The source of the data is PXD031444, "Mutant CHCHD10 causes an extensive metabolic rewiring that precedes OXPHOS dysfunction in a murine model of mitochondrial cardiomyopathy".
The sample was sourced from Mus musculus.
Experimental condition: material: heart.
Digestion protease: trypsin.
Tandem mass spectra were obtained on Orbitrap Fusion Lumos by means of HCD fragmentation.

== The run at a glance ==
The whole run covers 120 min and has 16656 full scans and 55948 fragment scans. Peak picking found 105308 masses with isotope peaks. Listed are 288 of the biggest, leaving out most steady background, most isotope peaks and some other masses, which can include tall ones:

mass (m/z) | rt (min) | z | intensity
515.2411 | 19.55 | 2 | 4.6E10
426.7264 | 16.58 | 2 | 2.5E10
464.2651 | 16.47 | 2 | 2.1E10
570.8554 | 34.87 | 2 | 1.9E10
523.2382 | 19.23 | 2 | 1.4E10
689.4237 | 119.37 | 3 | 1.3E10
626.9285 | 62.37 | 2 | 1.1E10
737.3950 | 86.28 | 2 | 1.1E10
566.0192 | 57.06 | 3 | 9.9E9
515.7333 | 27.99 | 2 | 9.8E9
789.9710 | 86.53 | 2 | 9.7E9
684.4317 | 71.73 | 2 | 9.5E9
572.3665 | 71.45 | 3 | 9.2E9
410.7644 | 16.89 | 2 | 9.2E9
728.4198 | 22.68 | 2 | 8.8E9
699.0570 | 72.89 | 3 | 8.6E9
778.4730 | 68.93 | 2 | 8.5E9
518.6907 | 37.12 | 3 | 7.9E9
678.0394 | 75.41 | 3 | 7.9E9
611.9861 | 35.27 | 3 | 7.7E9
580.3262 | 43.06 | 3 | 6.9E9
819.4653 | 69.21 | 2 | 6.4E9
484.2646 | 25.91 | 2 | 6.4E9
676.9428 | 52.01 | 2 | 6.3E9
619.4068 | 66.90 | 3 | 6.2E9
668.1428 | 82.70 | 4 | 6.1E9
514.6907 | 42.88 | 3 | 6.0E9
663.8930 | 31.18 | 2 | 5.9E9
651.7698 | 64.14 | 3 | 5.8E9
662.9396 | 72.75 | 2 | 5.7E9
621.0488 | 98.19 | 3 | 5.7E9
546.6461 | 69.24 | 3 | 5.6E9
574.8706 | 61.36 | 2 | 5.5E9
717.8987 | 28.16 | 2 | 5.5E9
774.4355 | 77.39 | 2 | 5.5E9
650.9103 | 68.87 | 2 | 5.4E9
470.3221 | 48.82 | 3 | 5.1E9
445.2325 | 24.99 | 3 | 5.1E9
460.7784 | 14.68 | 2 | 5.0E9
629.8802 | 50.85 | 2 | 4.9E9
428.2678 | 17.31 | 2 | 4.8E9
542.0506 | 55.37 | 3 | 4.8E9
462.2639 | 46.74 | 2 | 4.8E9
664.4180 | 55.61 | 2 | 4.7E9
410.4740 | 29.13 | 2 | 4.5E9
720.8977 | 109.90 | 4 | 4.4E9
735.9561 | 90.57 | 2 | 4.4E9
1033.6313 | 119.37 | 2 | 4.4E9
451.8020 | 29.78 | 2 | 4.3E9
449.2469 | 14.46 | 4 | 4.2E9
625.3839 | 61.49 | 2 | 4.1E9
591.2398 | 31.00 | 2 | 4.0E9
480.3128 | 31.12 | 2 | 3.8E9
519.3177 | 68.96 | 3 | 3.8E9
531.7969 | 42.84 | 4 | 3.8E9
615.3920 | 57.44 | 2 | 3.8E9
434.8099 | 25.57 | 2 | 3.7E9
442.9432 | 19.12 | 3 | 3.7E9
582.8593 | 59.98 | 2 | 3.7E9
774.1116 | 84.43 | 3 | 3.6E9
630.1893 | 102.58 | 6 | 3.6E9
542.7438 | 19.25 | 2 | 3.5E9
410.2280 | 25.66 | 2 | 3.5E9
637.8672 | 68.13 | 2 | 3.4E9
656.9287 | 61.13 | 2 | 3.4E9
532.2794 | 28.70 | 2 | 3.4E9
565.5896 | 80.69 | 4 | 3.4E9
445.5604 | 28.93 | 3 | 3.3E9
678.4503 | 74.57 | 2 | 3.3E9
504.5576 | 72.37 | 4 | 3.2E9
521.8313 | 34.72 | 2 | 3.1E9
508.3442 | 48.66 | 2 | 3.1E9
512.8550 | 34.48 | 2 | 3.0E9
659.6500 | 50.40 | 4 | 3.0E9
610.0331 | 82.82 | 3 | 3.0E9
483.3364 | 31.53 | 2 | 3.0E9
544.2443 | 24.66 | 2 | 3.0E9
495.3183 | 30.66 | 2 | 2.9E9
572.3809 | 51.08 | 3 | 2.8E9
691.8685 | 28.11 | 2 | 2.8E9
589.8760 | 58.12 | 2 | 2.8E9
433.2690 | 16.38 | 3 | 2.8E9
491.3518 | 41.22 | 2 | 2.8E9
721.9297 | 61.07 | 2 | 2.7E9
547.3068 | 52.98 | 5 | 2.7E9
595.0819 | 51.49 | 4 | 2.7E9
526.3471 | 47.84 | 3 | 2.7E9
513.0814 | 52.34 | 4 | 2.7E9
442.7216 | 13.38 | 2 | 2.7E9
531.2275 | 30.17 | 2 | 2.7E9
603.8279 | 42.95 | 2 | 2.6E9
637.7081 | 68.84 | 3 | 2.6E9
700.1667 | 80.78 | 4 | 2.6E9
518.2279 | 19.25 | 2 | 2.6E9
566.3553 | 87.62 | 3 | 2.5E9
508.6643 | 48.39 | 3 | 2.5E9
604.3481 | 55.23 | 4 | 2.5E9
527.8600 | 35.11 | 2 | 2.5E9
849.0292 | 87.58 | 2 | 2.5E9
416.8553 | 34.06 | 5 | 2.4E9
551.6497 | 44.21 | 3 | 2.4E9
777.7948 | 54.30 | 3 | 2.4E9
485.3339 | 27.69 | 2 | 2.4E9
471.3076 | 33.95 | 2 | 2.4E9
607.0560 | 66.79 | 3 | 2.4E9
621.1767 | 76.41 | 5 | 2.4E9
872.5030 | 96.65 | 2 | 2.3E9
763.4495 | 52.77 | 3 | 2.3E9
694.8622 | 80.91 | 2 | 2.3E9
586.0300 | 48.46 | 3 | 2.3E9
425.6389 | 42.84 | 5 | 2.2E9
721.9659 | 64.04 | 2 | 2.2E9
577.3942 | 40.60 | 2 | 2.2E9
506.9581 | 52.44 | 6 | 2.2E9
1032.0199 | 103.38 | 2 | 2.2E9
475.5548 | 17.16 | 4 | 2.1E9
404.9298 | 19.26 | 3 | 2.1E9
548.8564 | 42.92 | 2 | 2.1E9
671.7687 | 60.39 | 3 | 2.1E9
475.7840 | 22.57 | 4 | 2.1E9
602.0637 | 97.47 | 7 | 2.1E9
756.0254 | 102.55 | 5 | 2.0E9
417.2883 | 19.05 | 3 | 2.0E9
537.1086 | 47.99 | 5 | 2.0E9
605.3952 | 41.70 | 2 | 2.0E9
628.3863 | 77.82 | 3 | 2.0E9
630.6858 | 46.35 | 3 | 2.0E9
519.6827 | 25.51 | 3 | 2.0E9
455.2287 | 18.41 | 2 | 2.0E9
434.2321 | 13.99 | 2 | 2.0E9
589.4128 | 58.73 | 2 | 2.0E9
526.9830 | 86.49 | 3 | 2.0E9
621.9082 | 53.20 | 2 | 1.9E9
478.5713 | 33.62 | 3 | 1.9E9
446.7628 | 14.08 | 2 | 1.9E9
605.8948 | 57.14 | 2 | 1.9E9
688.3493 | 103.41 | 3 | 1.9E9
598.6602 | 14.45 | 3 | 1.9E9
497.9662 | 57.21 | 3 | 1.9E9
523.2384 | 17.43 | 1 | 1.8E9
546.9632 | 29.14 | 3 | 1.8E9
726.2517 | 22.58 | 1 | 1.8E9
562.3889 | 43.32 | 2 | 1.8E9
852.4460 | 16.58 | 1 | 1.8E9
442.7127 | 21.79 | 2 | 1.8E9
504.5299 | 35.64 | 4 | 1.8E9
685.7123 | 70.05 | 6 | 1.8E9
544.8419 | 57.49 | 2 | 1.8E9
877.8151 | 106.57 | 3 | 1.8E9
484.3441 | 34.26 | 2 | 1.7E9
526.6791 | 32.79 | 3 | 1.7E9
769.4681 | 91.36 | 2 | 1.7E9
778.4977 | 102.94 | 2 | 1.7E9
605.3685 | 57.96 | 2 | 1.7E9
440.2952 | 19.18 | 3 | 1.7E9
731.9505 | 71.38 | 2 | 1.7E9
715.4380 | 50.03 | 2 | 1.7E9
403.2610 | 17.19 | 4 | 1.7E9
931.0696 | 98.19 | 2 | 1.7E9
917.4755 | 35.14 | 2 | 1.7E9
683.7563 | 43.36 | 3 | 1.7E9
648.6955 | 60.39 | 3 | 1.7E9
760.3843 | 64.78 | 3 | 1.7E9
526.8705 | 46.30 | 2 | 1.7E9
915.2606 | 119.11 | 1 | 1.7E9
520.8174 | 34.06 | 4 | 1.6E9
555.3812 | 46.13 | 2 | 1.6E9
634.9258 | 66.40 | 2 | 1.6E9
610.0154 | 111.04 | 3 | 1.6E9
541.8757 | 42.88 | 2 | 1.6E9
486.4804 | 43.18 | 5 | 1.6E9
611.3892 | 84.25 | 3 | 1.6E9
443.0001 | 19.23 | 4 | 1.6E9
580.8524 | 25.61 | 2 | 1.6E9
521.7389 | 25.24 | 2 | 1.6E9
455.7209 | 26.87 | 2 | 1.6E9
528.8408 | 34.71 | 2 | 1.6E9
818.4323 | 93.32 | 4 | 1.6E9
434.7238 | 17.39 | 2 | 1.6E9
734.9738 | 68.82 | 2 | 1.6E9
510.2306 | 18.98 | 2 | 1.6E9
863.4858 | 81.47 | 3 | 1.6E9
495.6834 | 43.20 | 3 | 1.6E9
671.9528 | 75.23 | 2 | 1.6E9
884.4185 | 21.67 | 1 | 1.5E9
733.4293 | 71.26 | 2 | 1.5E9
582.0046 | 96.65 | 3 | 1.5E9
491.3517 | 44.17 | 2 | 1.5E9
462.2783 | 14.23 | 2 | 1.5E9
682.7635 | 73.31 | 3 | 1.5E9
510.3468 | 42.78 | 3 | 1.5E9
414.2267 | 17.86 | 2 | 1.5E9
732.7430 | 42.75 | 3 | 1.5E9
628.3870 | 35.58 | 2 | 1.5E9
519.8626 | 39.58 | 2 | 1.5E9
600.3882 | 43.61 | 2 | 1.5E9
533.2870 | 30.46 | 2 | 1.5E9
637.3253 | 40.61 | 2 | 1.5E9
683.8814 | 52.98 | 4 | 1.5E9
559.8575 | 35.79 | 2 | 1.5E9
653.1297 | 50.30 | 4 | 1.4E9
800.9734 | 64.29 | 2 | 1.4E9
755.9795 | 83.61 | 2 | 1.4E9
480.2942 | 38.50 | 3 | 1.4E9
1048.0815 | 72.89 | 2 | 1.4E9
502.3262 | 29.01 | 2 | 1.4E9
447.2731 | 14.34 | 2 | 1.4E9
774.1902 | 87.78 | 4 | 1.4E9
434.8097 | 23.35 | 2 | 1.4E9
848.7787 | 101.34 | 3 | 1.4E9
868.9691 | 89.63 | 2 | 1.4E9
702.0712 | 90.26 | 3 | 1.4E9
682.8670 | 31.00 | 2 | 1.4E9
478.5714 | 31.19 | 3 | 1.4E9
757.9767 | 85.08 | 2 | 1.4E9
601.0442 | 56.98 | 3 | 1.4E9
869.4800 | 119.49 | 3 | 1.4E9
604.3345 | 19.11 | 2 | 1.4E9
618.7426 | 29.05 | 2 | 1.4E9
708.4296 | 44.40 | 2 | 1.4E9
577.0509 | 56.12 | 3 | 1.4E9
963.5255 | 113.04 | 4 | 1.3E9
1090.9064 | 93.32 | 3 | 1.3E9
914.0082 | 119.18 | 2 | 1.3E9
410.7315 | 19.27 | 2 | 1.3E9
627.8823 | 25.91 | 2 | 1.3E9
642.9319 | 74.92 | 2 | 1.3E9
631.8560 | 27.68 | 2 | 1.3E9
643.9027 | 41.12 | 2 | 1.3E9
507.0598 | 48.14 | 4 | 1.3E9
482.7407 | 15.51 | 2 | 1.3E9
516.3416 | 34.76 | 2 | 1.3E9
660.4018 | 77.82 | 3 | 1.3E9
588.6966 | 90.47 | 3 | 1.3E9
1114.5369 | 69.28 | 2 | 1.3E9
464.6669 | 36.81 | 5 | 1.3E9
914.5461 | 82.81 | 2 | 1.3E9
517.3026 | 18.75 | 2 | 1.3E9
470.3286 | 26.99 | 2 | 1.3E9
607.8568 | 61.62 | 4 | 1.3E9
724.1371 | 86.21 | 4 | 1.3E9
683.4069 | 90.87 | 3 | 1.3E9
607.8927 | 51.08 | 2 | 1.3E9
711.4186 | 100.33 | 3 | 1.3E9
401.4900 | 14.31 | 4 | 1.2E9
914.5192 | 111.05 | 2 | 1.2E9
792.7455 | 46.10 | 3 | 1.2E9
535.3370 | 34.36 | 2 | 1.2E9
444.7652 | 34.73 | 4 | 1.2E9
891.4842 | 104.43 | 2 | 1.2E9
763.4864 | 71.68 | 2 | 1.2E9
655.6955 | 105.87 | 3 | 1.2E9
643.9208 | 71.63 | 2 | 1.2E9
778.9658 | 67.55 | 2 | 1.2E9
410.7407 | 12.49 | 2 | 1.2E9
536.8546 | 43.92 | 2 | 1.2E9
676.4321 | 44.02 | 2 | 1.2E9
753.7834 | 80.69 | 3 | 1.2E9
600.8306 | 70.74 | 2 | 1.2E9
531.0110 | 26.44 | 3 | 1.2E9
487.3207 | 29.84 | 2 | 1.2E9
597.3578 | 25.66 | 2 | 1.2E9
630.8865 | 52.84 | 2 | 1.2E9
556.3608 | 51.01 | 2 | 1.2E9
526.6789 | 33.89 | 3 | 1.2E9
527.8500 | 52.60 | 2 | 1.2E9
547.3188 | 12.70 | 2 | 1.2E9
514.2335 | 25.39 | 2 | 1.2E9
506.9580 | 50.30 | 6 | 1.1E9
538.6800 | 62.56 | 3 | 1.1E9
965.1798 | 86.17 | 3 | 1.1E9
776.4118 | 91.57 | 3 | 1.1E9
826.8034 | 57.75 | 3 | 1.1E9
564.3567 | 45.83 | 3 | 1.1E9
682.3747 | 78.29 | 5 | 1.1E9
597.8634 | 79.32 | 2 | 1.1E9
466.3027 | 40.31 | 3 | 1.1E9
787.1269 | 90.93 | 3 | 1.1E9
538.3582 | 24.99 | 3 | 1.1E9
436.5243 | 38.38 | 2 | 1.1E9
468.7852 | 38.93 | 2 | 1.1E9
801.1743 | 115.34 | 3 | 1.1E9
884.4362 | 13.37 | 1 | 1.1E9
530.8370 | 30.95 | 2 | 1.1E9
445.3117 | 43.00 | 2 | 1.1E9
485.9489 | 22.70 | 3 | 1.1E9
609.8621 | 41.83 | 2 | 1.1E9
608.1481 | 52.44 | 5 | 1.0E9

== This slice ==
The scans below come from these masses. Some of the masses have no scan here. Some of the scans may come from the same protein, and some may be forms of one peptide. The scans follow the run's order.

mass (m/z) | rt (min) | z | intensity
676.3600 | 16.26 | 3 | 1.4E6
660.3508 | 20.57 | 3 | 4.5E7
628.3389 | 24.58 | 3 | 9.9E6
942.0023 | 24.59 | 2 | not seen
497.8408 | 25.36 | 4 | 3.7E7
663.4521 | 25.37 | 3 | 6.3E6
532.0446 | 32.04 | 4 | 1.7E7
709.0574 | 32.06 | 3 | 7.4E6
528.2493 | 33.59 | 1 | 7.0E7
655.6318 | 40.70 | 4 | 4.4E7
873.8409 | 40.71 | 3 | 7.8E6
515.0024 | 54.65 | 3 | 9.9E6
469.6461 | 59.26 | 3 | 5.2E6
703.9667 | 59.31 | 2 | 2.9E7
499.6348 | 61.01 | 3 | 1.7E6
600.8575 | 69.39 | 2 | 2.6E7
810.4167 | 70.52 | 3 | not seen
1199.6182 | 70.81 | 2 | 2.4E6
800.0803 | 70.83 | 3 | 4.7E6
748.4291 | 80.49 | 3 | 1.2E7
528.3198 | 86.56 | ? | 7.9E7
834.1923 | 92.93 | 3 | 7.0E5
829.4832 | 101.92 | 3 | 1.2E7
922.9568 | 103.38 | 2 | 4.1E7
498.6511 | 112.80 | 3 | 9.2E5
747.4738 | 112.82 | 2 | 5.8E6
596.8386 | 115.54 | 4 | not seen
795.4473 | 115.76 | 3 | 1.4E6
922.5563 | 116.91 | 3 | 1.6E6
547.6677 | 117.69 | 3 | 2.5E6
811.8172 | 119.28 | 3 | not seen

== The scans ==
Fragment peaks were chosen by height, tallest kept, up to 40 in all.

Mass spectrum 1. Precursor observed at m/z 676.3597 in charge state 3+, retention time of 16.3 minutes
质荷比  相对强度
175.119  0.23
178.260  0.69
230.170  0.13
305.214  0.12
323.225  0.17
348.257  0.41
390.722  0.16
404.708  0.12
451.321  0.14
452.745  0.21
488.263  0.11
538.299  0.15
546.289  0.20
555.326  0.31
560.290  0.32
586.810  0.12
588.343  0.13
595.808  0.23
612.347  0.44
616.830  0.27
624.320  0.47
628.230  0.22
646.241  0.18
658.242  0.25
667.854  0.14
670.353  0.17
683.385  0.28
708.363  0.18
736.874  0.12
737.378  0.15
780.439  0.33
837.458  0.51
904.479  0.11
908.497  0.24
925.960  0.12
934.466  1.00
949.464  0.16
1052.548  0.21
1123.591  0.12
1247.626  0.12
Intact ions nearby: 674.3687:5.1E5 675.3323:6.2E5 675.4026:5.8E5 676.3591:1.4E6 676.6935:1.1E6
Annotation:
m/z 175.12: y1 +R
m/z 555.33: y5
m/z 612.35: y6 +G
m/z 683.39: y7 +A
m/z 780.44: y8 +P
m/z 390.72: y8^2
m/z 837.46: y9 +G
m/z 908.50: y10 +A
m/z 1052.55: y12 +GS
m/z 1123.59: y13 +A
m/z 904.48: b6
m/z 452.75: b6^2
m/z 488.26: b7^2 +A
m/z 560.29: b9^2 +GS
m/z 595.81: b10^2 +A
m/z 1247.63: b11 +G
m/z 624.32: b11^2
m/z 708.36: b13^2 +PA
m/z 736.87: b14^2 +G
m/z 538.30: y5-NH3
m/z 588.34: b3-NH3
m/z 670.35: precursor-H2O^3
m/z 305.21: intact tag
m/z 737.38: b14^2 M+1
First choice: [+304.2071]-RGSP[+15.9949]GEAGSAGPAGPP[+15.9949]GLR, fair
From: Collagen alpha-2(I) chain (Col1a2, Q01149), if the peptide is right

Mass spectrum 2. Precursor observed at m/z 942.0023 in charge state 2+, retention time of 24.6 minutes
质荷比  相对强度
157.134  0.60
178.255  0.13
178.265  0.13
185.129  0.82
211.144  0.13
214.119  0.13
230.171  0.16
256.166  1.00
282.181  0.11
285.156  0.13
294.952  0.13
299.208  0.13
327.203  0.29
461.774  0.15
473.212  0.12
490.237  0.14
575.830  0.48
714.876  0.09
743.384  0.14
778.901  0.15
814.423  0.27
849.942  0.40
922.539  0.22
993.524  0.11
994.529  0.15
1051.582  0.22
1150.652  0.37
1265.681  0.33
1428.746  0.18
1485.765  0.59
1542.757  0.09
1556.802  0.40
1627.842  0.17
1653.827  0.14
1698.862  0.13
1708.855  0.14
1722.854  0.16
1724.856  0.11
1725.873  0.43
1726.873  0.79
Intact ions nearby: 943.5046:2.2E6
Annotation:
m/z 490.24: y4
m/z 922.54: y5 +K[+304.2071]
m/z 1051.58: y6 +E
m/z 1150.65: y7 +V
m/z 575.83: y7^2
m/z 1265.68: y8 +D
m/z 1428.75: y9 +Y
m/z 714.88: y9^2
m/z 1485.77: y10 +G
m/z 743.38: y10^2
m/z 1556.80: y11 +A
m/z 778.90: y11^2
m/z 1627.84: y12 +A
m/z 814.42: y12^2
m/z 1698.86: y13 +A
m/z 849.94: y13^2
m/z 185.13: b2 +AL
m/z 256.17: b3 +A
m/z 327.20: b4 +A
m/z 473.21: y4-NH3
m/z 157.13: a2
m/z 299.21: a4
m/z 214.12: internal AAA
First choice: ALAAAGYDVEK[+304.2071]NNSR, firm
From: Histone H1.2 (H1-2, P15864) (or a close relative)

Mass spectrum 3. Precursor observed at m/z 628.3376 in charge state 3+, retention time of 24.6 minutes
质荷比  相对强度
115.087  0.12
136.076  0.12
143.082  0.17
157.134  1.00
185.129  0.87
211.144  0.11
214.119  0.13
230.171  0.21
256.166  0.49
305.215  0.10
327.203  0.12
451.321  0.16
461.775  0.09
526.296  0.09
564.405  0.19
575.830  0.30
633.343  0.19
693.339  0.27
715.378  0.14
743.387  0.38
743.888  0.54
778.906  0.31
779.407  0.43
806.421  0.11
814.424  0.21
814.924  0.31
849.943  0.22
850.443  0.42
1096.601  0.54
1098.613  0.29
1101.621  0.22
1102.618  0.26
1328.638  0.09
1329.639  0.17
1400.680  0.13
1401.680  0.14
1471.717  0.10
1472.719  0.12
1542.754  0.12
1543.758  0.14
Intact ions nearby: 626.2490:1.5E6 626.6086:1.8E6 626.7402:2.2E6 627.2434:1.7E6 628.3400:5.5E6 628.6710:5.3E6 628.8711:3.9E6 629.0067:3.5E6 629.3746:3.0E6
Same neutral mass as scan 2, in a different charge state and at about the same time. Recurring here: that scan's b2, b3, b4, y7^2, y10^2, y11^2, y12^2 and y13^2.
Annotation:
m/z 461.78: y5^2
m/z 526.30: y6^2 +E
m/z 575.83: y7^2 +V
m/z 633.34: y8^2 +D
m/z 743.39: y10^2 +GY
m/z 778.91: y11^2 +A
m/z 814.42: y12^2 +A
m/z 849.94: y13^2 +A
m/z 185.13: b2 +AL
m/z 256.17: b3 +A
m/z 327.20: b4 +A
m/z 157.13: a2
m/z 115.09: internal AA-CO
m/z 143.08: internal AA
m/z 214.12: internal AAA
m/z 136.08: Y immonium
m/z 305.22: intact tag
m/z 743.89: y10^2 M+1
m/z 779.41: y11^2 M+1
m/z 814.92: y12^2 M+1
m/z 850.44: y13^2 M+1
First choice: ALAAAGYDVEK[+304.2071]NNSR, firm
From: Histone H1.2 (H1-2, P15864) (or a close relative)

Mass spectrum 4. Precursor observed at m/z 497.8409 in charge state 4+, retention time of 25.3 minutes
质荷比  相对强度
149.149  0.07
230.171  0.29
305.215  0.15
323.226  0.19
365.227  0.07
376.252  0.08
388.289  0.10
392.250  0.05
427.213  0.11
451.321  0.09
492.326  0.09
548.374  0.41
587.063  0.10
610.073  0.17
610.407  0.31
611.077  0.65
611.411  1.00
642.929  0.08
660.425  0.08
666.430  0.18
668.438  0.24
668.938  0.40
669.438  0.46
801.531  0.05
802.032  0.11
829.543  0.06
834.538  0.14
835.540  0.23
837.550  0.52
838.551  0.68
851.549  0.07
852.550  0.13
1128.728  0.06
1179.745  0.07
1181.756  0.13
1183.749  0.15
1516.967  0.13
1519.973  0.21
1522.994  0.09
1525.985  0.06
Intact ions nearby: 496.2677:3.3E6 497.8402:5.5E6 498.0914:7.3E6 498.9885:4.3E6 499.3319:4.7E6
Annotation:
m/z 451.32: y1 +K[+304.2071]
m/z 548.37: y2 +P
m/z 376.25: b1 +[+304.2071]-A
m/z 305.22: intact tag
First choice: [+304.2071]-AK[+304.2071]TVK[+304.2071]PK[+304.2071], speculative / [+304.2071]-AK[+304.2071]VTK[+304.2071]PK[+304.2071], speculative
The evidence is split between these peptides.

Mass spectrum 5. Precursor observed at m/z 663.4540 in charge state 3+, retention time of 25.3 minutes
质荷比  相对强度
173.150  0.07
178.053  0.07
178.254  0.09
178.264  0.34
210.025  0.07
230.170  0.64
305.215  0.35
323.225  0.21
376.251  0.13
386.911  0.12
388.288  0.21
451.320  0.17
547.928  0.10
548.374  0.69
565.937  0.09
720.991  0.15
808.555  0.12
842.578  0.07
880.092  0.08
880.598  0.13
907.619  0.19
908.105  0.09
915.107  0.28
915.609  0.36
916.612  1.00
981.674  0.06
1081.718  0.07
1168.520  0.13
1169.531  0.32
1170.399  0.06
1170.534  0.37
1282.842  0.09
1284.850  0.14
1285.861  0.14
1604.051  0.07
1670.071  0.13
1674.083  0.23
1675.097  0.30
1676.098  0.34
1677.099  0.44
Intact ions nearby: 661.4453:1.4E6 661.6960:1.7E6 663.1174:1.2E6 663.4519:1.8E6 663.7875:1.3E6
Annotation:
m/z 451.32: y1 +K[+304.2071]
m/z 548.37: y2 +P
m/z 1081.72: y4 +TK[+304.2071]
m/z 376.25: b1 +[+304.2071]-A
m/z 808.56: b2 +K[+304.2071]
m/z 907.62: b3 +V
m/z 720.99: b5^2 +TK[+304.2071]
m/z 305.22: intact tag
First choice: [+304.2071]-AK[+304.2071]VTK[+304.2071]PK[+304.2071], firm
From: Histone H1.2 (H1-2, P15864) (or a close relative)

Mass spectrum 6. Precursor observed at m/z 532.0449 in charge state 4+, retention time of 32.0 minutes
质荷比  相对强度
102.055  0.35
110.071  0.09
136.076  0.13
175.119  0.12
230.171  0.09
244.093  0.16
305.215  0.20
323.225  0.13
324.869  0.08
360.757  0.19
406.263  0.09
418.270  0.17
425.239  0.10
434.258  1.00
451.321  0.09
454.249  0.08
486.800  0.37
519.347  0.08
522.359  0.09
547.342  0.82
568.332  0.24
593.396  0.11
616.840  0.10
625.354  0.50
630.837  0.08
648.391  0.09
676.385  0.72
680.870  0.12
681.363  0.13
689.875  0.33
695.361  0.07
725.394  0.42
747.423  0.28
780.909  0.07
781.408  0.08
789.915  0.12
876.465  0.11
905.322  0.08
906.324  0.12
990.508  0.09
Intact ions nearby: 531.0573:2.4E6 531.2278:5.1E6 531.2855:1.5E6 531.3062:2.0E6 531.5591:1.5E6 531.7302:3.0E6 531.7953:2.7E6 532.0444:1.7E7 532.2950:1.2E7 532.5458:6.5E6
Annotation:
m/z 175.12: y1 +R
m/z 360.76: y3^2 +IK[+304.2071]
m/z 418.27: y4^2 +D
m/z 486.80: y5^2 +H
m/z 324.87: y5^3
m/z 568.33: y6^2 +Y
m/z 625.35: y7^2 +N
m/z 689.88: y8^2 +E
m/z 725.39: y9^2 +A
m/z 789.92: y10^2 +E
m/z 434.26: b1 +[+304.2071]-E
m/z 547.34: b2 +L
m/z 676.39: b3 +E
m/z 747.42: b4 +A
m/z 876.47: b5 +E
m/z 990.51: b6 +N
m/z 616.84: y7-NH3^2
m/z 680.87: y8-H2O^2
m/z 681.36: y8-NH3^2
m/z 780.91: y10-H2O^2
m/z 781.41: y10-NH3^2
m/z 406.26: a1
m/z 519.35: a2
m/z 648.39: a3
m/z 244.09: internal EN
m/z 102.06: E immonium
m/z 110.07: H immonium
m/z 136.08: Y immonium
m/z 305.22: intact tag
First choice: [+304.2071]-ELEAENYHDIK[+304.2071]R, firm
From: Spectrin beta chain, non-erythrocytic 1 (Sptbn1, Q62261)

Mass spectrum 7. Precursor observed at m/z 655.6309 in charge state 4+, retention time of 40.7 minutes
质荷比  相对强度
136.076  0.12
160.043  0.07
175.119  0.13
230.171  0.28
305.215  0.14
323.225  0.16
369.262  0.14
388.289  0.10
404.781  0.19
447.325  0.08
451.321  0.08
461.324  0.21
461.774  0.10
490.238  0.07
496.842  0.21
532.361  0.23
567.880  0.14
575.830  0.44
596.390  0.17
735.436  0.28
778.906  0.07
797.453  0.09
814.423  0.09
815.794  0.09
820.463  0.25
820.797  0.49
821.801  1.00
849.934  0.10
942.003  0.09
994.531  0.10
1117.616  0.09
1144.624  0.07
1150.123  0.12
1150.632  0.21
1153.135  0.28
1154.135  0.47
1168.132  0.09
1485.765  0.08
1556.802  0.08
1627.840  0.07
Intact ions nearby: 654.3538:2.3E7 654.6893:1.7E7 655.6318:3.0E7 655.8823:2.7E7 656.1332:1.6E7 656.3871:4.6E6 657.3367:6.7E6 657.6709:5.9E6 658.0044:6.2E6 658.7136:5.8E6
Compared with scan 3, the neutral mass is about 736.50 Da heavier. Shared peaks include that scan's y5^2, y7^2, y11^2, y12^2 and y13^2.
Annotation:
m/z 175.12: y1 +R
m/z 490.24: y4 +NNS
m/z 461.77: y5^2 +K[+304.2071]
m/z 575.83: y7^2 +VE
m/z 1485.77: y10 +GYD
m/z 1556.80: y11 +A
m/z 778.91: y11^2
m/z 1627.84: y12 +A
m/z 814.42: y12^2
m/z 849.93: y13^2 +A
m/z 942.00: y15^2 +AL
m/z 369.26: b1^2 +[+304.2071]-K[+304.2071]
m/z 404.78: b2^2 +A
m/z 461.32: b3^2 +L
m/z 496.84: b4^2 +A
m/z 532.36: b5^2 +A
m/z 567.88: b6^2 +A
m/z 596.39: b7^2 +G
m/z 735.44: b9^2 +YD
m/z 136.08: Y immonium
m/z 305.22: intact tag
First choice: [+304.2071]-K[+304.2071]ALAAAGYDVEK[+304.2071]NNSR, firm
From: Histone H1.2 (H1-2, P15864) (or a close relative)

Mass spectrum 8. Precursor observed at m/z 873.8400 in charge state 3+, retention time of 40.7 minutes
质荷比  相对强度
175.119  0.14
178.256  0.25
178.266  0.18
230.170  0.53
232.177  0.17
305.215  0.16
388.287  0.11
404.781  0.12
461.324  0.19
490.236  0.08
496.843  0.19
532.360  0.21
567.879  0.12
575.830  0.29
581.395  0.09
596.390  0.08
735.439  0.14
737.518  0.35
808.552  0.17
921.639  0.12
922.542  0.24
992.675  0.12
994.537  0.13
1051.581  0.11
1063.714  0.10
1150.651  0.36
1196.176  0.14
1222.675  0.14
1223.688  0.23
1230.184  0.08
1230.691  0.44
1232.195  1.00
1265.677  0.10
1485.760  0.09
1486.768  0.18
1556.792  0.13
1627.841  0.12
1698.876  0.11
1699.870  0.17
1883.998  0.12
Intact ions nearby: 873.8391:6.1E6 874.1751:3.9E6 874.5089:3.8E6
Same neutral mass as scan 7, at another charge and at about the same time. The peaks in common include that scan's b7^2, b9^2, y1, y4, y7^2, y10, y11 and y12.
Annotation:
m/z 175.12: y1 +R
m/z 490.24: y4 +NNS
m/z 922.54: y5 +K[+304.2071]
m/z 1051.58: y6 +E
m/z 1150.65: y7 +V
m/z 575.83: y7^2
m/z 1265.68: y8 +D
m/z 1485.76: y10 +GY
m/z 1556.79: y11 +A
m/z 1627.84: y12 +A
m/z 1698.88: y13 +A
m/z 737.52: b1 +[+304.2071]-K[+304.2071]
m/z 808.55: b2 +A
m/z 404.78: b2^2
m/z 921.64: b3 +L
m/z 461.32: b3^2
m/z 992.68: b4 +A
m/z 496.84: b4^2
m/z 1063.71: b5 +A
m/z 532.36: b5^2
m/z 567.88: b6^2 +A
m/z 596.39: b7^2 +G
m/z 735.44: b9^2 +YD
m/z 305.22: intact tag
m/z 1699.87: y13 M+1
First choice: [+304.2071]-K[+304.2071]ALAAAGYDVEK[+304.2071]NNSR, firm
From: Histone H1.2 (H1-2, P15864) (or a close relative)

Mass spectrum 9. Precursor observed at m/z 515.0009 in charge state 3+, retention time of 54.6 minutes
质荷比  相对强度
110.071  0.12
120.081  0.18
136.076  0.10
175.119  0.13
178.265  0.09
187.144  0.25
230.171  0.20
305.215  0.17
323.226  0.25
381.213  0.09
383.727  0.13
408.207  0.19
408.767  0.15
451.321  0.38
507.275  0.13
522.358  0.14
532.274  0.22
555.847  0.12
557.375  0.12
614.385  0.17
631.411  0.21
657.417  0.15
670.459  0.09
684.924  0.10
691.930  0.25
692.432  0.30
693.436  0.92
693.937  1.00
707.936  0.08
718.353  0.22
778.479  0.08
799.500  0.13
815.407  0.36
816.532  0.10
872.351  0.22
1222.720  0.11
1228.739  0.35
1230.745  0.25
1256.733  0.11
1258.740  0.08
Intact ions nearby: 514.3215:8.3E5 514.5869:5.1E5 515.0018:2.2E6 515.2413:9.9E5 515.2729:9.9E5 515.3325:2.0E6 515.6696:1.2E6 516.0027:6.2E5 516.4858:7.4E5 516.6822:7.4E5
Annotation:
m/z 451.32: y1 +K[+304.2071]
m/z 614.39: y2 +Y
m/z 816.53: b4
m/z 408.77: b4^2
m/z 557.38: b2-NH3
m/z 670.46: b3-NH3
m/z 799.50: b4-NH3
m/z 136.08: Y immonium
m/z 305.22: intact tag
First choice: [+304.2071]-RLIELYK[+304.2071], good
From: Transaldolase (Taldo1, Q93092)

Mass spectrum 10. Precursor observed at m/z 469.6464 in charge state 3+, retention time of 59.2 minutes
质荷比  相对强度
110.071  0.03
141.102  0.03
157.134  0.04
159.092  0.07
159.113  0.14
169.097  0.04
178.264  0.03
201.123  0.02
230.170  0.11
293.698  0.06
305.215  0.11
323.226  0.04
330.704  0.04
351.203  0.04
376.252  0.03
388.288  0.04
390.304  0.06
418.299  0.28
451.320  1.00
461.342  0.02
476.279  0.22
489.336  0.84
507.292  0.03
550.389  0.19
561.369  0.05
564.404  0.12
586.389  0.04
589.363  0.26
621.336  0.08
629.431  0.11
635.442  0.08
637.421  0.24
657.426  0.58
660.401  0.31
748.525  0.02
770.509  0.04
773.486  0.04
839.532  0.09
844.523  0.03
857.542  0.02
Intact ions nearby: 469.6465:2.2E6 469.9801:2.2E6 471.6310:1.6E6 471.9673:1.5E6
Annotation:
m/z 451.32: y1 +K[+304.2071]
m/z 550.39: y2 +V
m/z 637.42: y3 +S
m/z 418.30: b1 +[+304.2071]-L
m/z 489.34: b2 +A
m/z 586.39: b3 +P
m/z 657.43: b4 +A
m/z 770.51: b5 +L
m/z 857.54: b6 +S
m/z 839.53: b6-H2O
m/z 390.30: a1
m/z 461.34: a2
m/z 629.43: a4
m/z 141.10: internal AP-CO
m/z 169.10: internal AP
m/z 201.12: internal LS
m/z 305.22: intact tag
First choice: [+304.2071]-LAPALSVK[+304.2071], firm
From: Transaldolase (Taldo1, Q93092)

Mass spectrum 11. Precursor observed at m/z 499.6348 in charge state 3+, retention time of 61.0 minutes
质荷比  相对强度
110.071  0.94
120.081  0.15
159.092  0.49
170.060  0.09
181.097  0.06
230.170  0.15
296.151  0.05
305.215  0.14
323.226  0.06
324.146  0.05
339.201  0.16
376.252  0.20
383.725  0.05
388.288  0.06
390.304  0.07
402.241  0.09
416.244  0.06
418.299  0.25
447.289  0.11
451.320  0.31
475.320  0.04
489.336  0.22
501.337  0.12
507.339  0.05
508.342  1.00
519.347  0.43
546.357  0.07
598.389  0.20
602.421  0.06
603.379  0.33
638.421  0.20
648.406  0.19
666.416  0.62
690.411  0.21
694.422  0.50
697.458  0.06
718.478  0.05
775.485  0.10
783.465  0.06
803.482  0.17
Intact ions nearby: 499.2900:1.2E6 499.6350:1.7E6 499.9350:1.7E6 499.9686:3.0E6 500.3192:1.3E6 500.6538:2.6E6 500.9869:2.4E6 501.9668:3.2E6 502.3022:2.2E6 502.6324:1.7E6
Annotation:
m/z 451.32: y1 +K[+304.2071]
m/z 508.34: y2 +G
m/z 694.42: y3 +W
m/z 416.24: y4^2 +H
m/z 418.30: b1 +[+304.2071]-I
m/z 519.35: b2 +T
m/z 666.42: b3 +F
m/z 803.48: b4 +H
m/z 402.24: b4^2
m/z 339.20: y3-NH3^2
m/z 501.34: b2-H2O
m/z 648.41: b3-H2O
m/z 390.30: a1
m/z 638.42: a3
m/z 296.15: internal HW-CO
m/z 324.15: internal HW
m/z 110.07: H immonium
m/z 120.08: F immonium
m/z 159.09: W immonium
m/z 305.22: intact tag
First choice: [+304.2071]-ITFHWGK[+304.2071], firm
From: Receptor-type tyrosine-protein phosphatase zeta (Ptprz1, B9EKR1)

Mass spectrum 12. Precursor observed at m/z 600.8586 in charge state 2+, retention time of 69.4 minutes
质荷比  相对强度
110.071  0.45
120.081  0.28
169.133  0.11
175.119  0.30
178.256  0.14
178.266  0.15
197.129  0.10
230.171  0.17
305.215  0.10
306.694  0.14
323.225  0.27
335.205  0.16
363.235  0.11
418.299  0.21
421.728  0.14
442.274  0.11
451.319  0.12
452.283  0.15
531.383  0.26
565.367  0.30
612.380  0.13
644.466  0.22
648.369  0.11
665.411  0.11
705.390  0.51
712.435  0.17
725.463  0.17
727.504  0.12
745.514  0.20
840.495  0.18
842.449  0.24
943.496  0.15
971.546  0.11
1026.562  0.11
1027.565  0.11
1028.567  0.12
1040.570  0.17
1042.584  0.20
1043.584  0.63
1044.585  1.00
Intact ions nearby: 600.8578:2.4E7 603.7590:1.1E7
Annotation:
m/z 175.12: y1 +R
m/z 452.28: b1 +[+304.2071]-F
m/z 565.37: b2 +L
m/z 712.44: b3 +F
m/z 840.50: b4 +Q
m/z 120.08: F immonium
m/z 305.22: intact tag
First choice: [+304.2071]-FLFQVSR, firm
From: Complement component C8 gamma chain (C8g, Q8VCG4)

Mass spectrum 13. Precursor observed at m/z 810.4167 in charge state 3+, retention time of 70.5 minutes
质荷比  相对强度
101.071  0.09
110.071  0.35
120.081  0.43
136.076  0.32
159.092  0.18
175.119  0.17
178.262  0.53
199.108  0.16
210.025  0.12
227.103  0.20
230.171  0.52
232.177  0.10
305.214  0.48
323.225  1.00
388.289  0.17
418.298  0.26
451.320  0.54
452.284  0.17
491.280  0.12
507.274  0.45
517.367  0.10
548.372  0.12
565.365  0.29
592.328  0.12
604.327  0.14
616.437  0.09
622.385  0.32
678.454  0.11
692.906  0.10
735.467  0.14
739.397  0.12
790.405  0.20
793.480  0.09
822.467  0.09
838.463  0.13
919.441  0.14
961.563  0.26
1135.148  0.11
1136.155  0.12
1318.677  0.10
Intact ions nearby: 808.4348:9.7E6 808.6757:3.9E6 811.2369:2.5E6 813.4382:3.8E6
Annotation:
m/z 451.32: y1 +K[+304.2071]
m/z 565.37: y2 +N
m/z 622.39: y3 +G
m/z 735.47: y4 +L
m/z 961.56: y6 +PE
m/z 507.27: b2 +[+304.2071]-SD
m/z 604.33: b3 +P
m/z 790.41: b4 +W
m/z 919.44: b5 +E
m/z 101.07: Q immonium
m/z 120.08: F immonium
m/z 159.09: W immonium
m/z 305.21: intact tag
First choice: [+304.2071]-SDPWESEFGQPELGNK[+304.2071] at M+1, firm
From: Protein prune homolog 2 (Prune2, Q52KR3)

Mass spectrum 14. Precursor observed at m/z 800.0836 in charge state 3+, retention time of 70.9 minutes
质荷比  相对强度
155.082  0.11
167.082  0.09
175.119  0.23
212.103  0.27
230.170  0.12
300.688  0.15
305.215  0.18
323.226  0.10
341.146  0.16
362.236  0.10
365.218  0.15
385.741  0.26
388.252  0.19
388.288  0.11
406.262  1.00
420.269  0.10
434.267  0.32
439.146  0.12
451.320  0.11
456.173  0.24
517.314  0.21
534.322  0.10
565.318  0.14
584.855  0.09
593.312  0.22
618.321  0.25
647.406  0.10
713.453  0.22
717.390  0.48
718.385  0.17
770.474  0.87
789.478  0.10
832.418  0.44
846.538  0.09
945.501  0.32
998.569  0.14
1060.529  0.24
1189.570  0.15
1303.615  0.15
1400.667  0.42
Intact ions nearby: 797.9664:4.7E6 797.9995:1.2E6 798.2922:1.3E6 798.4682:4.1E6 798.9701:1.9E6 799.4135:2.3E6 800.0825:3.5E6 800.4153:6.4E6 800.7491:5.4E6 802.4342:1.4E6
Annotation:
m/z 175.12: y1 +R
m/z 618.32: y5
m/z 717.39: y6 +V
m/z 832.42: y7 +D
m/z 945.50: y8 +I
m/z 1060.53: y9 +D
m/z 1189.57: y10 +E
m/z 1303.62: y11 +N
m/z 1400.67: y12 +P
m/z 406.26: b1 +[+304.2071]-T
m/z 713.45: b4 +PPL
m/z 770.47: b5 +G
m/z 998.57: b7 +PM
m/z 155.08: internal GP
m/z 212.10: internal PN
m/z 341.15: internal PNE
m/z 365.22: internal PPLG
m/z 456.17: internal PNED
m/z 593.31: internal PPLGPM
m/z 305.22: intact tag
First choice: [+304.2071]-TPPLGPMPNEDIDVSNLER, firm
From: Large ribosomal subunit protein mL38 (Mrpl38, Q8K2M0)

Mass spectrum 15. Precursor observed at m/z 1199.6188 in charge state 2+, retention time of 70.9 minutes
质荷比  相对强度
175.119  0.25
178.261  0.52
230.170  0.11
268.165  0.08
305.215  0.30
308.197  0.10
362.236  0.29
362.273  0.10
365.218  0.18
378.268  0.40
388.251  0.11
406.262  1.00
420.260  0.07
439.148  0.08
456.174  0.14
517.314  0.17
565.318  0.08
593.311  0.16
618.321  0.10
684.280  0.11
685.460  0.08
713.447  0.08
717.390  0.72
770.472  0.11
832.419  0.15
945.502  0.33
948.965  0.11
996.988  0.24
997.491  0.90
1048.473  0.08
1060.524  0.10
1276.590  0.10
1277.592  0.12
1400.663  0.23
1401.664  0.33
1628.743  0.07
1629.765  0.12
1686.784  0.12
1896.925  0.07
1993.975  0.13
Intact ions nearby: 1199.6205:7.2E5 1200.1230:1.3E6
Same neutral mass as scan 14, at another charge and at about the same time. The peaks in common include that scan's b5, y1, y5, y6, y7, y8, y9 and y12.
Annotation:
m/z 175.12: y1 +R
m/z 618.32: y5
m/z 717.39: y6 +V
m/z 832.42: y7 +D
m/z 945.50: y8 +I
m/z 1060.52: y9 +D
m/z 1400.66: y12 +PNE
m/z 996.99: y18^2
m/z 406.26: b1 +[+304.2071]-T
m/z 713.45: b4 +PPL
m/z 770.47: b5 +G
m/z 378.27: a1
m/z 685.46: a4
m/z 268.17: internal PLG
m/z 308.20: internal PPL
m/z 365.22: internal PPLG
m/z 456.17: internal PNED
m/z 593.31: internal PPLGPM
m/z 684.28: internal PNEDID
m/z 305.22: intact tag
m/z 1401.66: y12 M+1
First choice: [+304.2071]-TPPLGPMPNEDIDVSNLER, firm
From: Large ribosomal subunit protein mL38 (Mrpl38, Q8K2M0)

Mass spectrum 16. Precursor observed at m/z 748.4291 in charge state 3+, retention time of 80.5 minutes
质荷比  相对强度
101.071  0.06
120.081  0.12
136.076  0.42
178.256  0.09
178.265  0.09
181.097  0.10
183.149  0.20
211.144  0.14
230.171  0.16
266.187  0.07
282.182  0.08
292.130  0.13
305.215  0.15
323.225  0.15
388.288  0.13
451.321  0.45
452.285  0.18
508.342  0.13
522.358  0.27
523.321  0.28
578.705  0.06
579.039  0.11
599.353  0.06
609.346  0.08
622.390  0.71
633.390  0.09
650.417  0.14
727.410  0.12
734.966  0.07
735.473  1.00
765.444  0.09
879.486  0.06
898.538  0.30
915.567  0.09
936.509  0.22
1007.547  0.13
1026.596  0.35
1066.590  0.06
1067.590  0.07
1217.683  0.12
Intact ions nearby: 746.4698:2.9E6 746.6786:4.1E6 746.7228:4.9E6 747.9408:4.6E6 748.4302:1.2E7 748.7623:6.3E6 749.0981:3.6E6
Annotation:
m/z 451.32: y1 +K[+304.2071]
m/z 522.36: y2 +A
m/z 650.42: y3 +Q
m/z 765.44: y4 +D
m/z 879.49: y5 +N
m/z 936.51: y6 +G
m/z 1007.55: y7 +A
m/z 1217.68: y9 +PL
m/z 609.35: y9^2
m/z 452.29: b1 +[+304.2071]-F
m/z 523.32: b2 +A
m/z 622.39: b3 +V
m/z 735.47: b4 +L
m/z 898.54: b5 +Y
m/z 1026.60: b6 +Q
m/z 633.39: y3-NH3
m/z 183.15: internal PL-CO
m/z 211.14: internal PL
m/z 282.18: internal PLA
m/z 292.13: internal YQ
m/z 101.07: Q immonium
m/z 120.08: F immonium
m/z 136.08: Y immonium
m/z 305.22: intact tag
First choice: [+304.2071]-FAVLYQPLAGNDQAK[+304.2071], firm
From: Receptor-type tyrosine-protein phosphatase zeta (Ptprz1, B9EKR1)

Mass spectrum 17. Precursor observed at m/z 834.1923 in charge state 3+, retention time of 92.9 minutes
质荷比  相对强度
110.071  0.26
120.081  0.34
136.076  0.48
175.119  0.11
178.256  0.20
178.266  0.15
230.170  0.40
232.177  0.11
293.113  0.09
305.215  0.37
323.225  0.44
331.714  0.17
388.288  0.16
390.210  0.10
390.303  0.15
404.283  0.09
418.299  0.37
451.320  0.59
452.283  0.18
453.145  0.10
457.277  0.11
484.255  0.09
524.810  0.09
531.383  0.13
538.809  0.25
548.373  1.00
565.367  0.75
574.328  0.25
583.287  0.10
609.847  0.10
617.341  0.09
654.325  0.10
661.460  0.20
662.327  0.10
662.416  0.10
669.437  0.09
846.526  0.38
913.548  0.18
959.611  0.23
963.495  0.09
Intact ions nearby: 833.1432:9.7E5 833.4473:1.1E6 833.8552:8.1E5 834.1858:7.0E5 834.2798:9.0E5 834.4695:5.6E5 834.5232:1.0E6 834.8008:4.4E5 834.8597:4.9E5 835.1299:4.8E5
Annotation:
m/z 451.32: y1 +K[+304.2071]
m/z 418.30: b1 +[+304.2071]-I
m/z 531.38: b2 +I
m/z 846.53: b5 +SLD
m/z 959.61: b6 +L
m/z 390.30: a1
m/z 136.08: Y immonium
m/z 305.22: intact tag
First choice: [+304.2071]-IISLDLPVAEVYK[+304.2071]K[+304.2071], good
From: E3 ubiquitin-protein ligase UBR4 (Ubr4, A2AN08)

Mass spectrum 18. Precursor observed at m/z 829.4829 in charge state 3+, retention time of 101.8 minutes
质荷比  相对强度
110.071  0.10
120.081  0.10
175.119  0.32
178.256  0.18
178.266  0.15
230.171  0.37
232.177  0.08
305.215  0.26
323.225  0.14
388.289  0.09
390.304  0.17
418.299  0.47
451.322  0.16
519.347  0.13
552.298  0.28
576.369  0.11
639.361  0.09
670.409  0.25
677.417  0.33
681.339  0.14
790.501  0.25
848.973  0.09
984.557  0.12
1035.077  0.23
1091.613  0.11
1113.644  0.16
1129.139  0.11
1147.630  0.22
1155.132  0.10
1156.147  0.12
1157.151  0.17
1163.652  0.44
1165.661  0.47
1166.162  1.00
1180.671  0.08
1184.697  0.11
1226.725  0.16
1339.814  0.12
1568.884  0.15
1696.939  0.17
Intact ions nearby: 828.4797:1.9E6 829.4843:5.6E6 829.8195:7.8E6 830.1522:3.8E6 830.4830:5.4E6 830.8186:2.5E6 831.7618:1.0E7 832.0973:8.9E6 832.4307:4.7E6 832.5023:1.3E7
Annotation:
m/z 175.12: y1 +R
m/z 552.30: y4 +FMV
m/z 681.34: y5 +E
m/z 1113.64: y6 +K[+304.2071]
m/z 1226.73: y7 +L
m/z 1339.81: y8 +I
m/z 670.41: y8^2
m/z 1568.88: y10 +ND
m/z 1696.94: y11 +Q
m/z 848.97: y11^2
m/z 984.56: y14^2 +GTI
m/z 1035.08: y15^2 +T
m/z 418.30: b1 +[+304.2071]-L
m/z 519.35: b2 +T
m/z 576.37: b3 +G
m/z 677.42: b4 +T
m/z 790.50: b5 +I
m/z 1147.63: b8 +QND
m/z 390.30: a1
m/z 120.08: F immonium
m/z 305.22: intact tag
First choice: [+304.2071]-LTGTIQNDILK[+304.2071]EFMVR, firm
From: Methylmalonyl-CoA mutase, mitochondrial (Mmut, P16332)

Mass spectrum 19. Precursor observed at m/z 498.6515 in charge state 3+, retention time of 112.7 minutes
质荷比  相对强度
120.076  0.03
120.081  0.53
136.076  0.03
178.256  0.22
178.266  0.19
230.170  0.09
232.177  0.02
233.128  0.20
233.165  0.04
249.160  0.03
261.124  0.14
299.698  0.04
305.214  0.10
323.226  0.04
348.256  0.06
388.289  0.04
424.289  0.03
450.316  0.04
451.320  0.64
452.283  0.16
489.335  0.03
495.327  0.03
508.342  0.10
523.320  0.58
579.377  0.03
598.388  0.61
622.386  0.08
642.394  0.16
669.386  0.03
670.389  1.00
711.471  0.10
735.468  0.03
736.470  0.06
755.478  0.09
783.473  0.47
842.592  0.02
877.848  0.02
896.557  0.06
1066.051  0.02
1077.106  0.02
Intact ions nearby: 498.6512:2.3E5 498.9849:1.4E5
Annotation:
m/z 451.32: y1 +K[+304.2071]
m/z 598.39: y2 +F
m/z 299.70: y2^2
m/z 711.47: y3 +L
m/z 452.28: b1 +[+304.2071]-F
m/z 523.32: b2 +A
m/z 670.39: b3 +F
m/z 783.47: b4 +L
m/z 896.56: b5 +L
m/z 424.29: a1
m/z 495.33: a2
m/z 642.39: a3
m/z 755.48: a4
m/z 120.08: F immonium
m/z 305.21: intact tag
First choice: [+304.2071]-FAFLLFK[+304.2071], firm
From: Large ribosomal subunit protein mL38 (Mrpl38, Q8K2M0)

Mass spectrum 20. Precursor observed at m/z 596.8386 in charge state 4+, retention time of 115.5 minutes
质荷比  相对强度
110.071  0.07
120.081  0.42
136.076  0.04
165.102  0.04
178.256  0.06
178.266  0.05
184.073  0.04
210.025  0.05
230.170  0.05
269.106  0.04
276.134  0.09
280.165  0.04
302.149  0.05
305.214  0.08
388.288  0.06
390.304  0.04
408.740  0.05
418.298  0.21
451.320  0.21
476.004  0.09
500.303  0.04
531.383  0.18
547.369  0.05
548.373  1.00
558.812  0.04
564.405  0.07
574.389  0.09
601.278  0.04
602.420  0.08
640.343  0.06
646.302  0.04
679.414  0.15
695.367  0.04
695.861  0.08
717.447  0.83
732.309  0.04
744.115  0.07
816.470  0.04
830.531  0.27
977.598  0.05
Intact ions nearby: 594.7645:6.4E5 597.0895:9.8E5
Annotation:
m/z 451.32: y1 +K[+304.2071]
m/z 548.37: y2 +P
m/z 679.41: y3 +M
m/z 816.47: y4 +H
m/z 408.74: y4^2
m/z 558.81: y7^2 +TAQ
m/z 640.34: y8^2 +Y
m/z 418.30: b1 +[+304.2071]-I
m/z 531.38: b2 +I
m/z 602.42: b3 +A
m/z 717.45: b4 +D
m/z 830.53: b5 +I
m/z 977.60: b6 +F
m/z 695.37: y9-H2O^2
m/z 695.86: y9-NH3^2
m/z 390.30: a1
m/z 269.11: internal HM
m/z 276.13: internal FQ
m/z 110.07: H immonium
m/z 120.08: F immonium
m/z 136.08: Y immonium
m/z 305.21: intact tag
First choice: [+304.2071]-IIADIFQYTAQHMPK[+304.2071], firm
From: Methylmalonyl-CoA mutase, mitochondrial (Mmut, P16332)

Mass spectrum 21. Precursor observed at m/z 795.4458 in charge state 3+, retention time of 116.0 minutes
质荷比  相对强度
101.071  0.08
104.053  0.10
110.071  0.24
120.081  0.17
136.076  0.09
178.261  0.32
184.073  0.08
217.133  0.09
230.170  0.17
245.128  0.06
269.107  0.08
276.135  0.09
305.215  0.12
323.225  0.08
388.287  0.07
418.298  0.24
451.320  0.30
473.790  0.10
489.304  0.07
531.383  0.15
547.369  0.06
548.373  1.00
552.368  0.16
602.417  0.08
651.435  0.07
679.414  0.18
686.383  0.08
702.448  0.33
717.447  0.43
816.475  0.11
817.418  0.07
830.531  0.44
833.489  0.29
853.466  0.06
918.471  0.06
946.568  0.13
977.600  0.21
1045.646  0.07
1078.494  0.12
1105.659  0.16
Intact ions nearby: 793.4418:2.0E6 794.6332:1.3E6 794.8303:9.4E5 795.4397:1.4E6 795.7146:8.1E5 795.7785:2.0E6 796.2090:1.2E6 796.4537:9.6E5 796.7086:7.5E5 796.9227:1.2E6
The same neutral mass as scan 20, in a different charge state and at about the same time. Shared peaks include scan 20's b3, b4, b5, b6, y1, y2, y3 and y4.
Annotation:
m/z 451.32: y1 +K[+304.2071]
m/z 548.37: y2 +P
m/z 679.41: y3 +M
m/z 816.48: y4 +H
m/z 418.30: b1 +[+304.2071]-I
m/z 531.38: b2 +I
m/z 602.42: b3 +A
m/z 717.45: b4 +D
m/z 830.53: b5 +I
m/z 977.60: b6 +F
m/z 1105.66: b7 +Q
m/z 853.47: b12^2
m/z 918.47: y13-H2O^2
m/z 269.11: internal HM
m/z 276.14: internal FQ
m/z 101.07: Q immonium
m/z 104.05: M immonium
m/z 110.07: H immonium
m/z 120.08: F immonium
m/z 136.08: Y immonium
m/z 305.22: intact tag
First choice: [+304.2071]-IIADIFQYTAQHMPK[+304.2071], firm
From: Methylmalonyl-CoA mutase, mitochondrial (Mmut, P16332)

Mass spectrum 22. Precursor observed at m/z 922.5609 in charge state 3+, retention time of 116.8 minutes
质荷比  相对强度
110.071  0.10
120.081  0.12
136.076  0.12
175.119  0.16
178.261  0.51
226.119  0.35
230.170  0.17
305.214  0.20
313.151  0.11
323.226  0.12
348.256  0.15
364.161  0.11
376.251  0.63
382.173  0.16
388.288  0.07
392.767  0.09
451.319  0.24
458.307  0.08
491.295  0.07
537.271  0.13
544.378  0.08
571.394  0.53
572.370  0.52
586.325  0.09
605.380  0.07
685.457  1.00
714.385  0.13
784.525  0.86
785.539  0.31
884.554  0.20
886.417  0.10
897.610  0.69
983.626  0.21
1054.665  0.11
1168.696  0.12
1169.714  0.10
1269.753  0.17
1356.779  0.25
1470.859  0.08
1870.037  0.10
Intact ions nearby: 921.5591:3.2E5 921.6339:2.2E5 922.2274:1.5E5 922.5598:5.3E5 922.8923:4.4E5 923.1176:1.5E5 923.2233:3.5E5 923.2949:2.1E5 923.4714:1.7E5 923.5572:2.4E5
Annotation:
m/z 175.12: y1 +R
m/z 458.31: y4 +GLI
m/z 571.39: y5 +L
m/z 884.55: y8 +VVD
m/z 983.63: y9 +V
m/z 1054.67: y10 +A
m/z 1168.70: y11 +N
m/z 1269.75: y12 +T
m/z 1356.78: y13 +S
m/z 376.25: b1 +[+304.2071]-A
m/z 572.37: b3 +PV
m/z 685.46: b4 +I
m/z 784.53: b5 +V
m/z 897.61: b6 +I
m/z 348.26: a1
m/z 544.38: a3
m/z 226.12: internal PQ
m/z 313.15: internal PQS
m/z 305.21: intact tag
First choice: [+304.2071]-APVIVIPQSSLSTNAVVVDLGLIR, good
From: Intermembrane lipid transfer protein VPS13C (Vps13c, Q8BX70)

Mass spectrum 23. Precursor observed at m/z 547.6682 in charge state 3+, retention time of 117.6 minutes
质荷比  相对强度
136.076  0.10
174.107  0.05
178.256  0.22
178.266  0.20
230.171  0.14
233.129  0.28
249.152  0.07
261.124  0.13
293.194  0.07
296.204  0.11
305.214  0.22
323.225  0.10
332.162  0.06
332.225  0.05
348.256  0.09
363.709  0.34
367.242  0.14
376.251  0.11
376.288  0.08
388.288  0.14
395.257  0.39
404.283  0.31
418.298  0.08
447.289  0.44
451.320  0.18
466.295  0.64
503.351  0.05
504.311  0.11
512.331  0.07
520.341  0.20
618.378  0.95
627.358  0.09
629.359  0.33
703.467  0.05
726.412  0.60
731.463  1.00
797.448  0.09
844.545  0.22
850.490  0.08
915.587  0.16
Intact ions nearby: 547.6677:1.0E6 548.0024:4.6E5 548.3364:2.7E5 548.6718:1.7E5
Annotation: no assignments
First choice: no peptide assigned

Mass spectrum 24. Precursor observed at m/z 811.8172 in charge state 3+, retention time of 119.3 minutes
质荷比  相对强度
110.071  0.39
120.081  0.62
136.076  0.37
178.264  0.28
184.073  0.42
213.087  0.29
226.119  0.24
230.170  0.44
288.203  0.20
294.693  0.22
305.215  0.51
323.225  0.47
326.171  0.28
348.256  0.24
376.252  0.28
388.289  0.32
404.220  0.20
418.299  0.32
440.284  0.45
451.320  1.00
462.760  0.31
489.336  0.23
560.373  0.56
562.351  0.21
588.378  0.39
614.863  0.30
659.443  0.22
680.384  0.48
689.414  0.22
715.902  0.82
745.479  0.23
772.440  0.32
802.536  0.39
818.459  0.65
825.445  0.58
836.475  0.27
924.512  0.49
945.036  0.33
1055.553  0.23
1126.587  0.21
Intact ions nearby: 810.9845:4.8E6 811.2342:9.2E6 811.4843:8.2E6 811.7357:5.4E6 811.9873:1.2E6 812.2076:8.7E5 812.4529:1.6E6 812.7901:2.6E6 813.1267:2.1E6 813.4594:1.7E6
Annotation:
m/z 451.32: y1 +K[+304.2071]
m/z 588.38: y2 +H
m/z 294.69: y2^2
m/z 418.30: b1 +[+304.2071]-L
m/z 802.54: b5
m/z 110.07: H immonium
m/z 120.08: F immonium
m/z 305.22: intact tag
First choice: [+304.2071]-LLASLFQDLQVEALHK[+304.2071], good
From: E3 ubiquitin-protein ligase UBR4 (Ubr4, A2AN08)

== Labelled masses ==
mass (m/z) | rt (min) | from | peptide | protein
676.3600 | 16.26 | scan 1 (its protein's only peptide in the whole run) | [+304.2071]-RGSP[+15.9949]GEAGSAGPAGPP[+15.9949]GLR (uncertain) | Col1a2, if the peptide is right (rests on one peptide)
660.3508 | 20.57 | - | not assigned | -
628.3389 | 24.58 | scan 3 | ALAAAGYDVEK[+304.2071]NNSR | H1-2 (or a close relative)
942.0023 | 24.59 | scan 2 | ALAAAGYDVEK[+304.2071]NNSR | H1-2 (or a close relative)
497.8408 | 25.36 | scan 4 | [+304.2071]-AK[+304.2071]TVK[+304.2071]PK[+304.2071] (only a guess) | -
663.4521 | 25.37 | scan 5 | [+304.2071]-AK[+304.2071]VTK[+304.2071]PK[+304.2071] | H1-2 (or a close relative)
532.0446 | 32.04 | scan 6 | [+304.2071]-ELEAENYHDIK[+304.2071]R | Sptbn1
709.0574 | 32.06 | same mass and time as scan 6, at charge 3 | [+304.2071]-ELEAENYHDIK[+304.2071]R | Sptbn1
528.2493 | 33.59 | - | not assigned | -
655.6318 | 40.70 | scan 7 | [+304.2071]-K[+304.2071]ALAAAGYDVEK[+304.2071]NNSR | H1-2 (or a close relative)
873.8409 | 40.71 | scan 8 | [+304.2071]-K[+304.2071]ALAAAGYDVEK[+304.2071]NNSR | H1-2 (or a close relative)
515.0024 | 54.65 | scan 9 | [+304.2071]-RLIELYK[+304.2071] | Taldo1
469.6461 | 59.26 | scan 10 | [+304.2071]-LAPALSVK[+304.2071] | Taldo1
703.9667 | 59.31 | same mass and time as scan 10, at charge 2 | [+304.2071]-LAPALSVK[+304.2071] | Taldo1
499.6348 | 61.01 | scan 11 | [+304.2071]-ITFHWGK[+304.2071] | Ptprz1
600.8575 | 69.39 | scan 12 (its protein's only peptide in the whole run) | [+304.2071]-FLFQVSR | C8g (rests on one peptide)
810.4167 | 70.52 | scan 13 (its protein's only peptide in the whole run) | [+304.2071]-SDPWESEFGQPELGNK[+304.2071] at M+1 | Prune2 (rests on one peptide)
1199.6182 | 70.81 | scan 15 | [+304.2071]-TPPLGPMPNEDIDVSNLER | Mrpl38
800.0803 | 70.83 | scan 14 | [+304.2071]-TPPLGPMPNEDIDVSNLER | Mrpl38
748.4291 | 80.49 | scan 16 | [+304.2071]-FAVLYQPLAGNDQAK[+304.2071] | Ptprz1
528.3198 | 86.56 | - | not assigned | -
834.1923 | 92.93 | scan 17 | [+304.2071]-IISLDLPVAEVYK[+304.2071]K[+304.2071] | Ubr4
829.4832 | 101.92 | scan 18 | [+304.2071]-LTGTIQNDILK[+304.2071]EFMVR | Mmut
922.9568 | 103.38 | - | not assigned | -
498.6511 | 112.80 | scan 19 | [+304.2071]-FAFLLFK[+304.2071] | Mrpl38
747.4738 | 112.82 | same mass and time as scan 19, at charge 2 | [+304.2071]-FAFLLFK[+304.2071] | Mrpl38
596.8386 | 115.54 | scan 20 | [+304.2071]-IIADIFQYTAQHMPK[+304.2071] | Mmut
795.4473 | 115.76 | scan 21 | [+304.2071]-IIADIFQYTAQHMPK[+304.2071] | Mmut
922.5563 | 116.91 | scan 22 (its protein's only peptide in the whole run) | [+304.2071]-APVIVIPQSSLSTNAVVVDLGLIR | Vps13c (rests on one peptide)
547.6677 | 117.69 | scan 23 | not assigned | -
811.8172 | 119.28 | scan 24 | [+304.2071]-LLASLFQDLQVEALHK[+304.2071] | Ubr4

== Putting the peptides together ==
- Scans 2, 3, 5, 7 and 8: 3 peptides of Histone H1.2 (H1-2, P15864). These scans cover residues 64-79 and 177-183 of its 212 residues. Each could also come from a close relative.
- Scans 9 and 10: 2 peptides of Transaldolase (Taldo1, Q93092). These scans cover residues 124-130 and 270-277 of its 337 residues.
- Scans 11 and 16: 2 peptides of Receptor-type tyrosine-protein phosphatase zeta (Ptprz1, B9EKR1). These scans cover residues 126-132 and 346-360 of its 2312 residues.
- Scans 14, 15 and 19: 2 peptides of Large ribosomal subunit protein mL38 (Mrpl38, Q8K2M0). These scans cover residues 29-47 and 268-274 of its 380 residues.
- Scans 17 and 24: 2 peptides of E3 ubiquitin-protein ligase UBR4 (Ubr4, A2AN08). These scans cover residues 483-498 and 4411-4424 of its 5180 residues.
- Scans 18, 20 and 21: 2 peptides of Methylmalonyl-CoA mutase, mitochondrial (Mmut, P16332). These scans cover residues 211-226 and 239-253 of its 748 residues.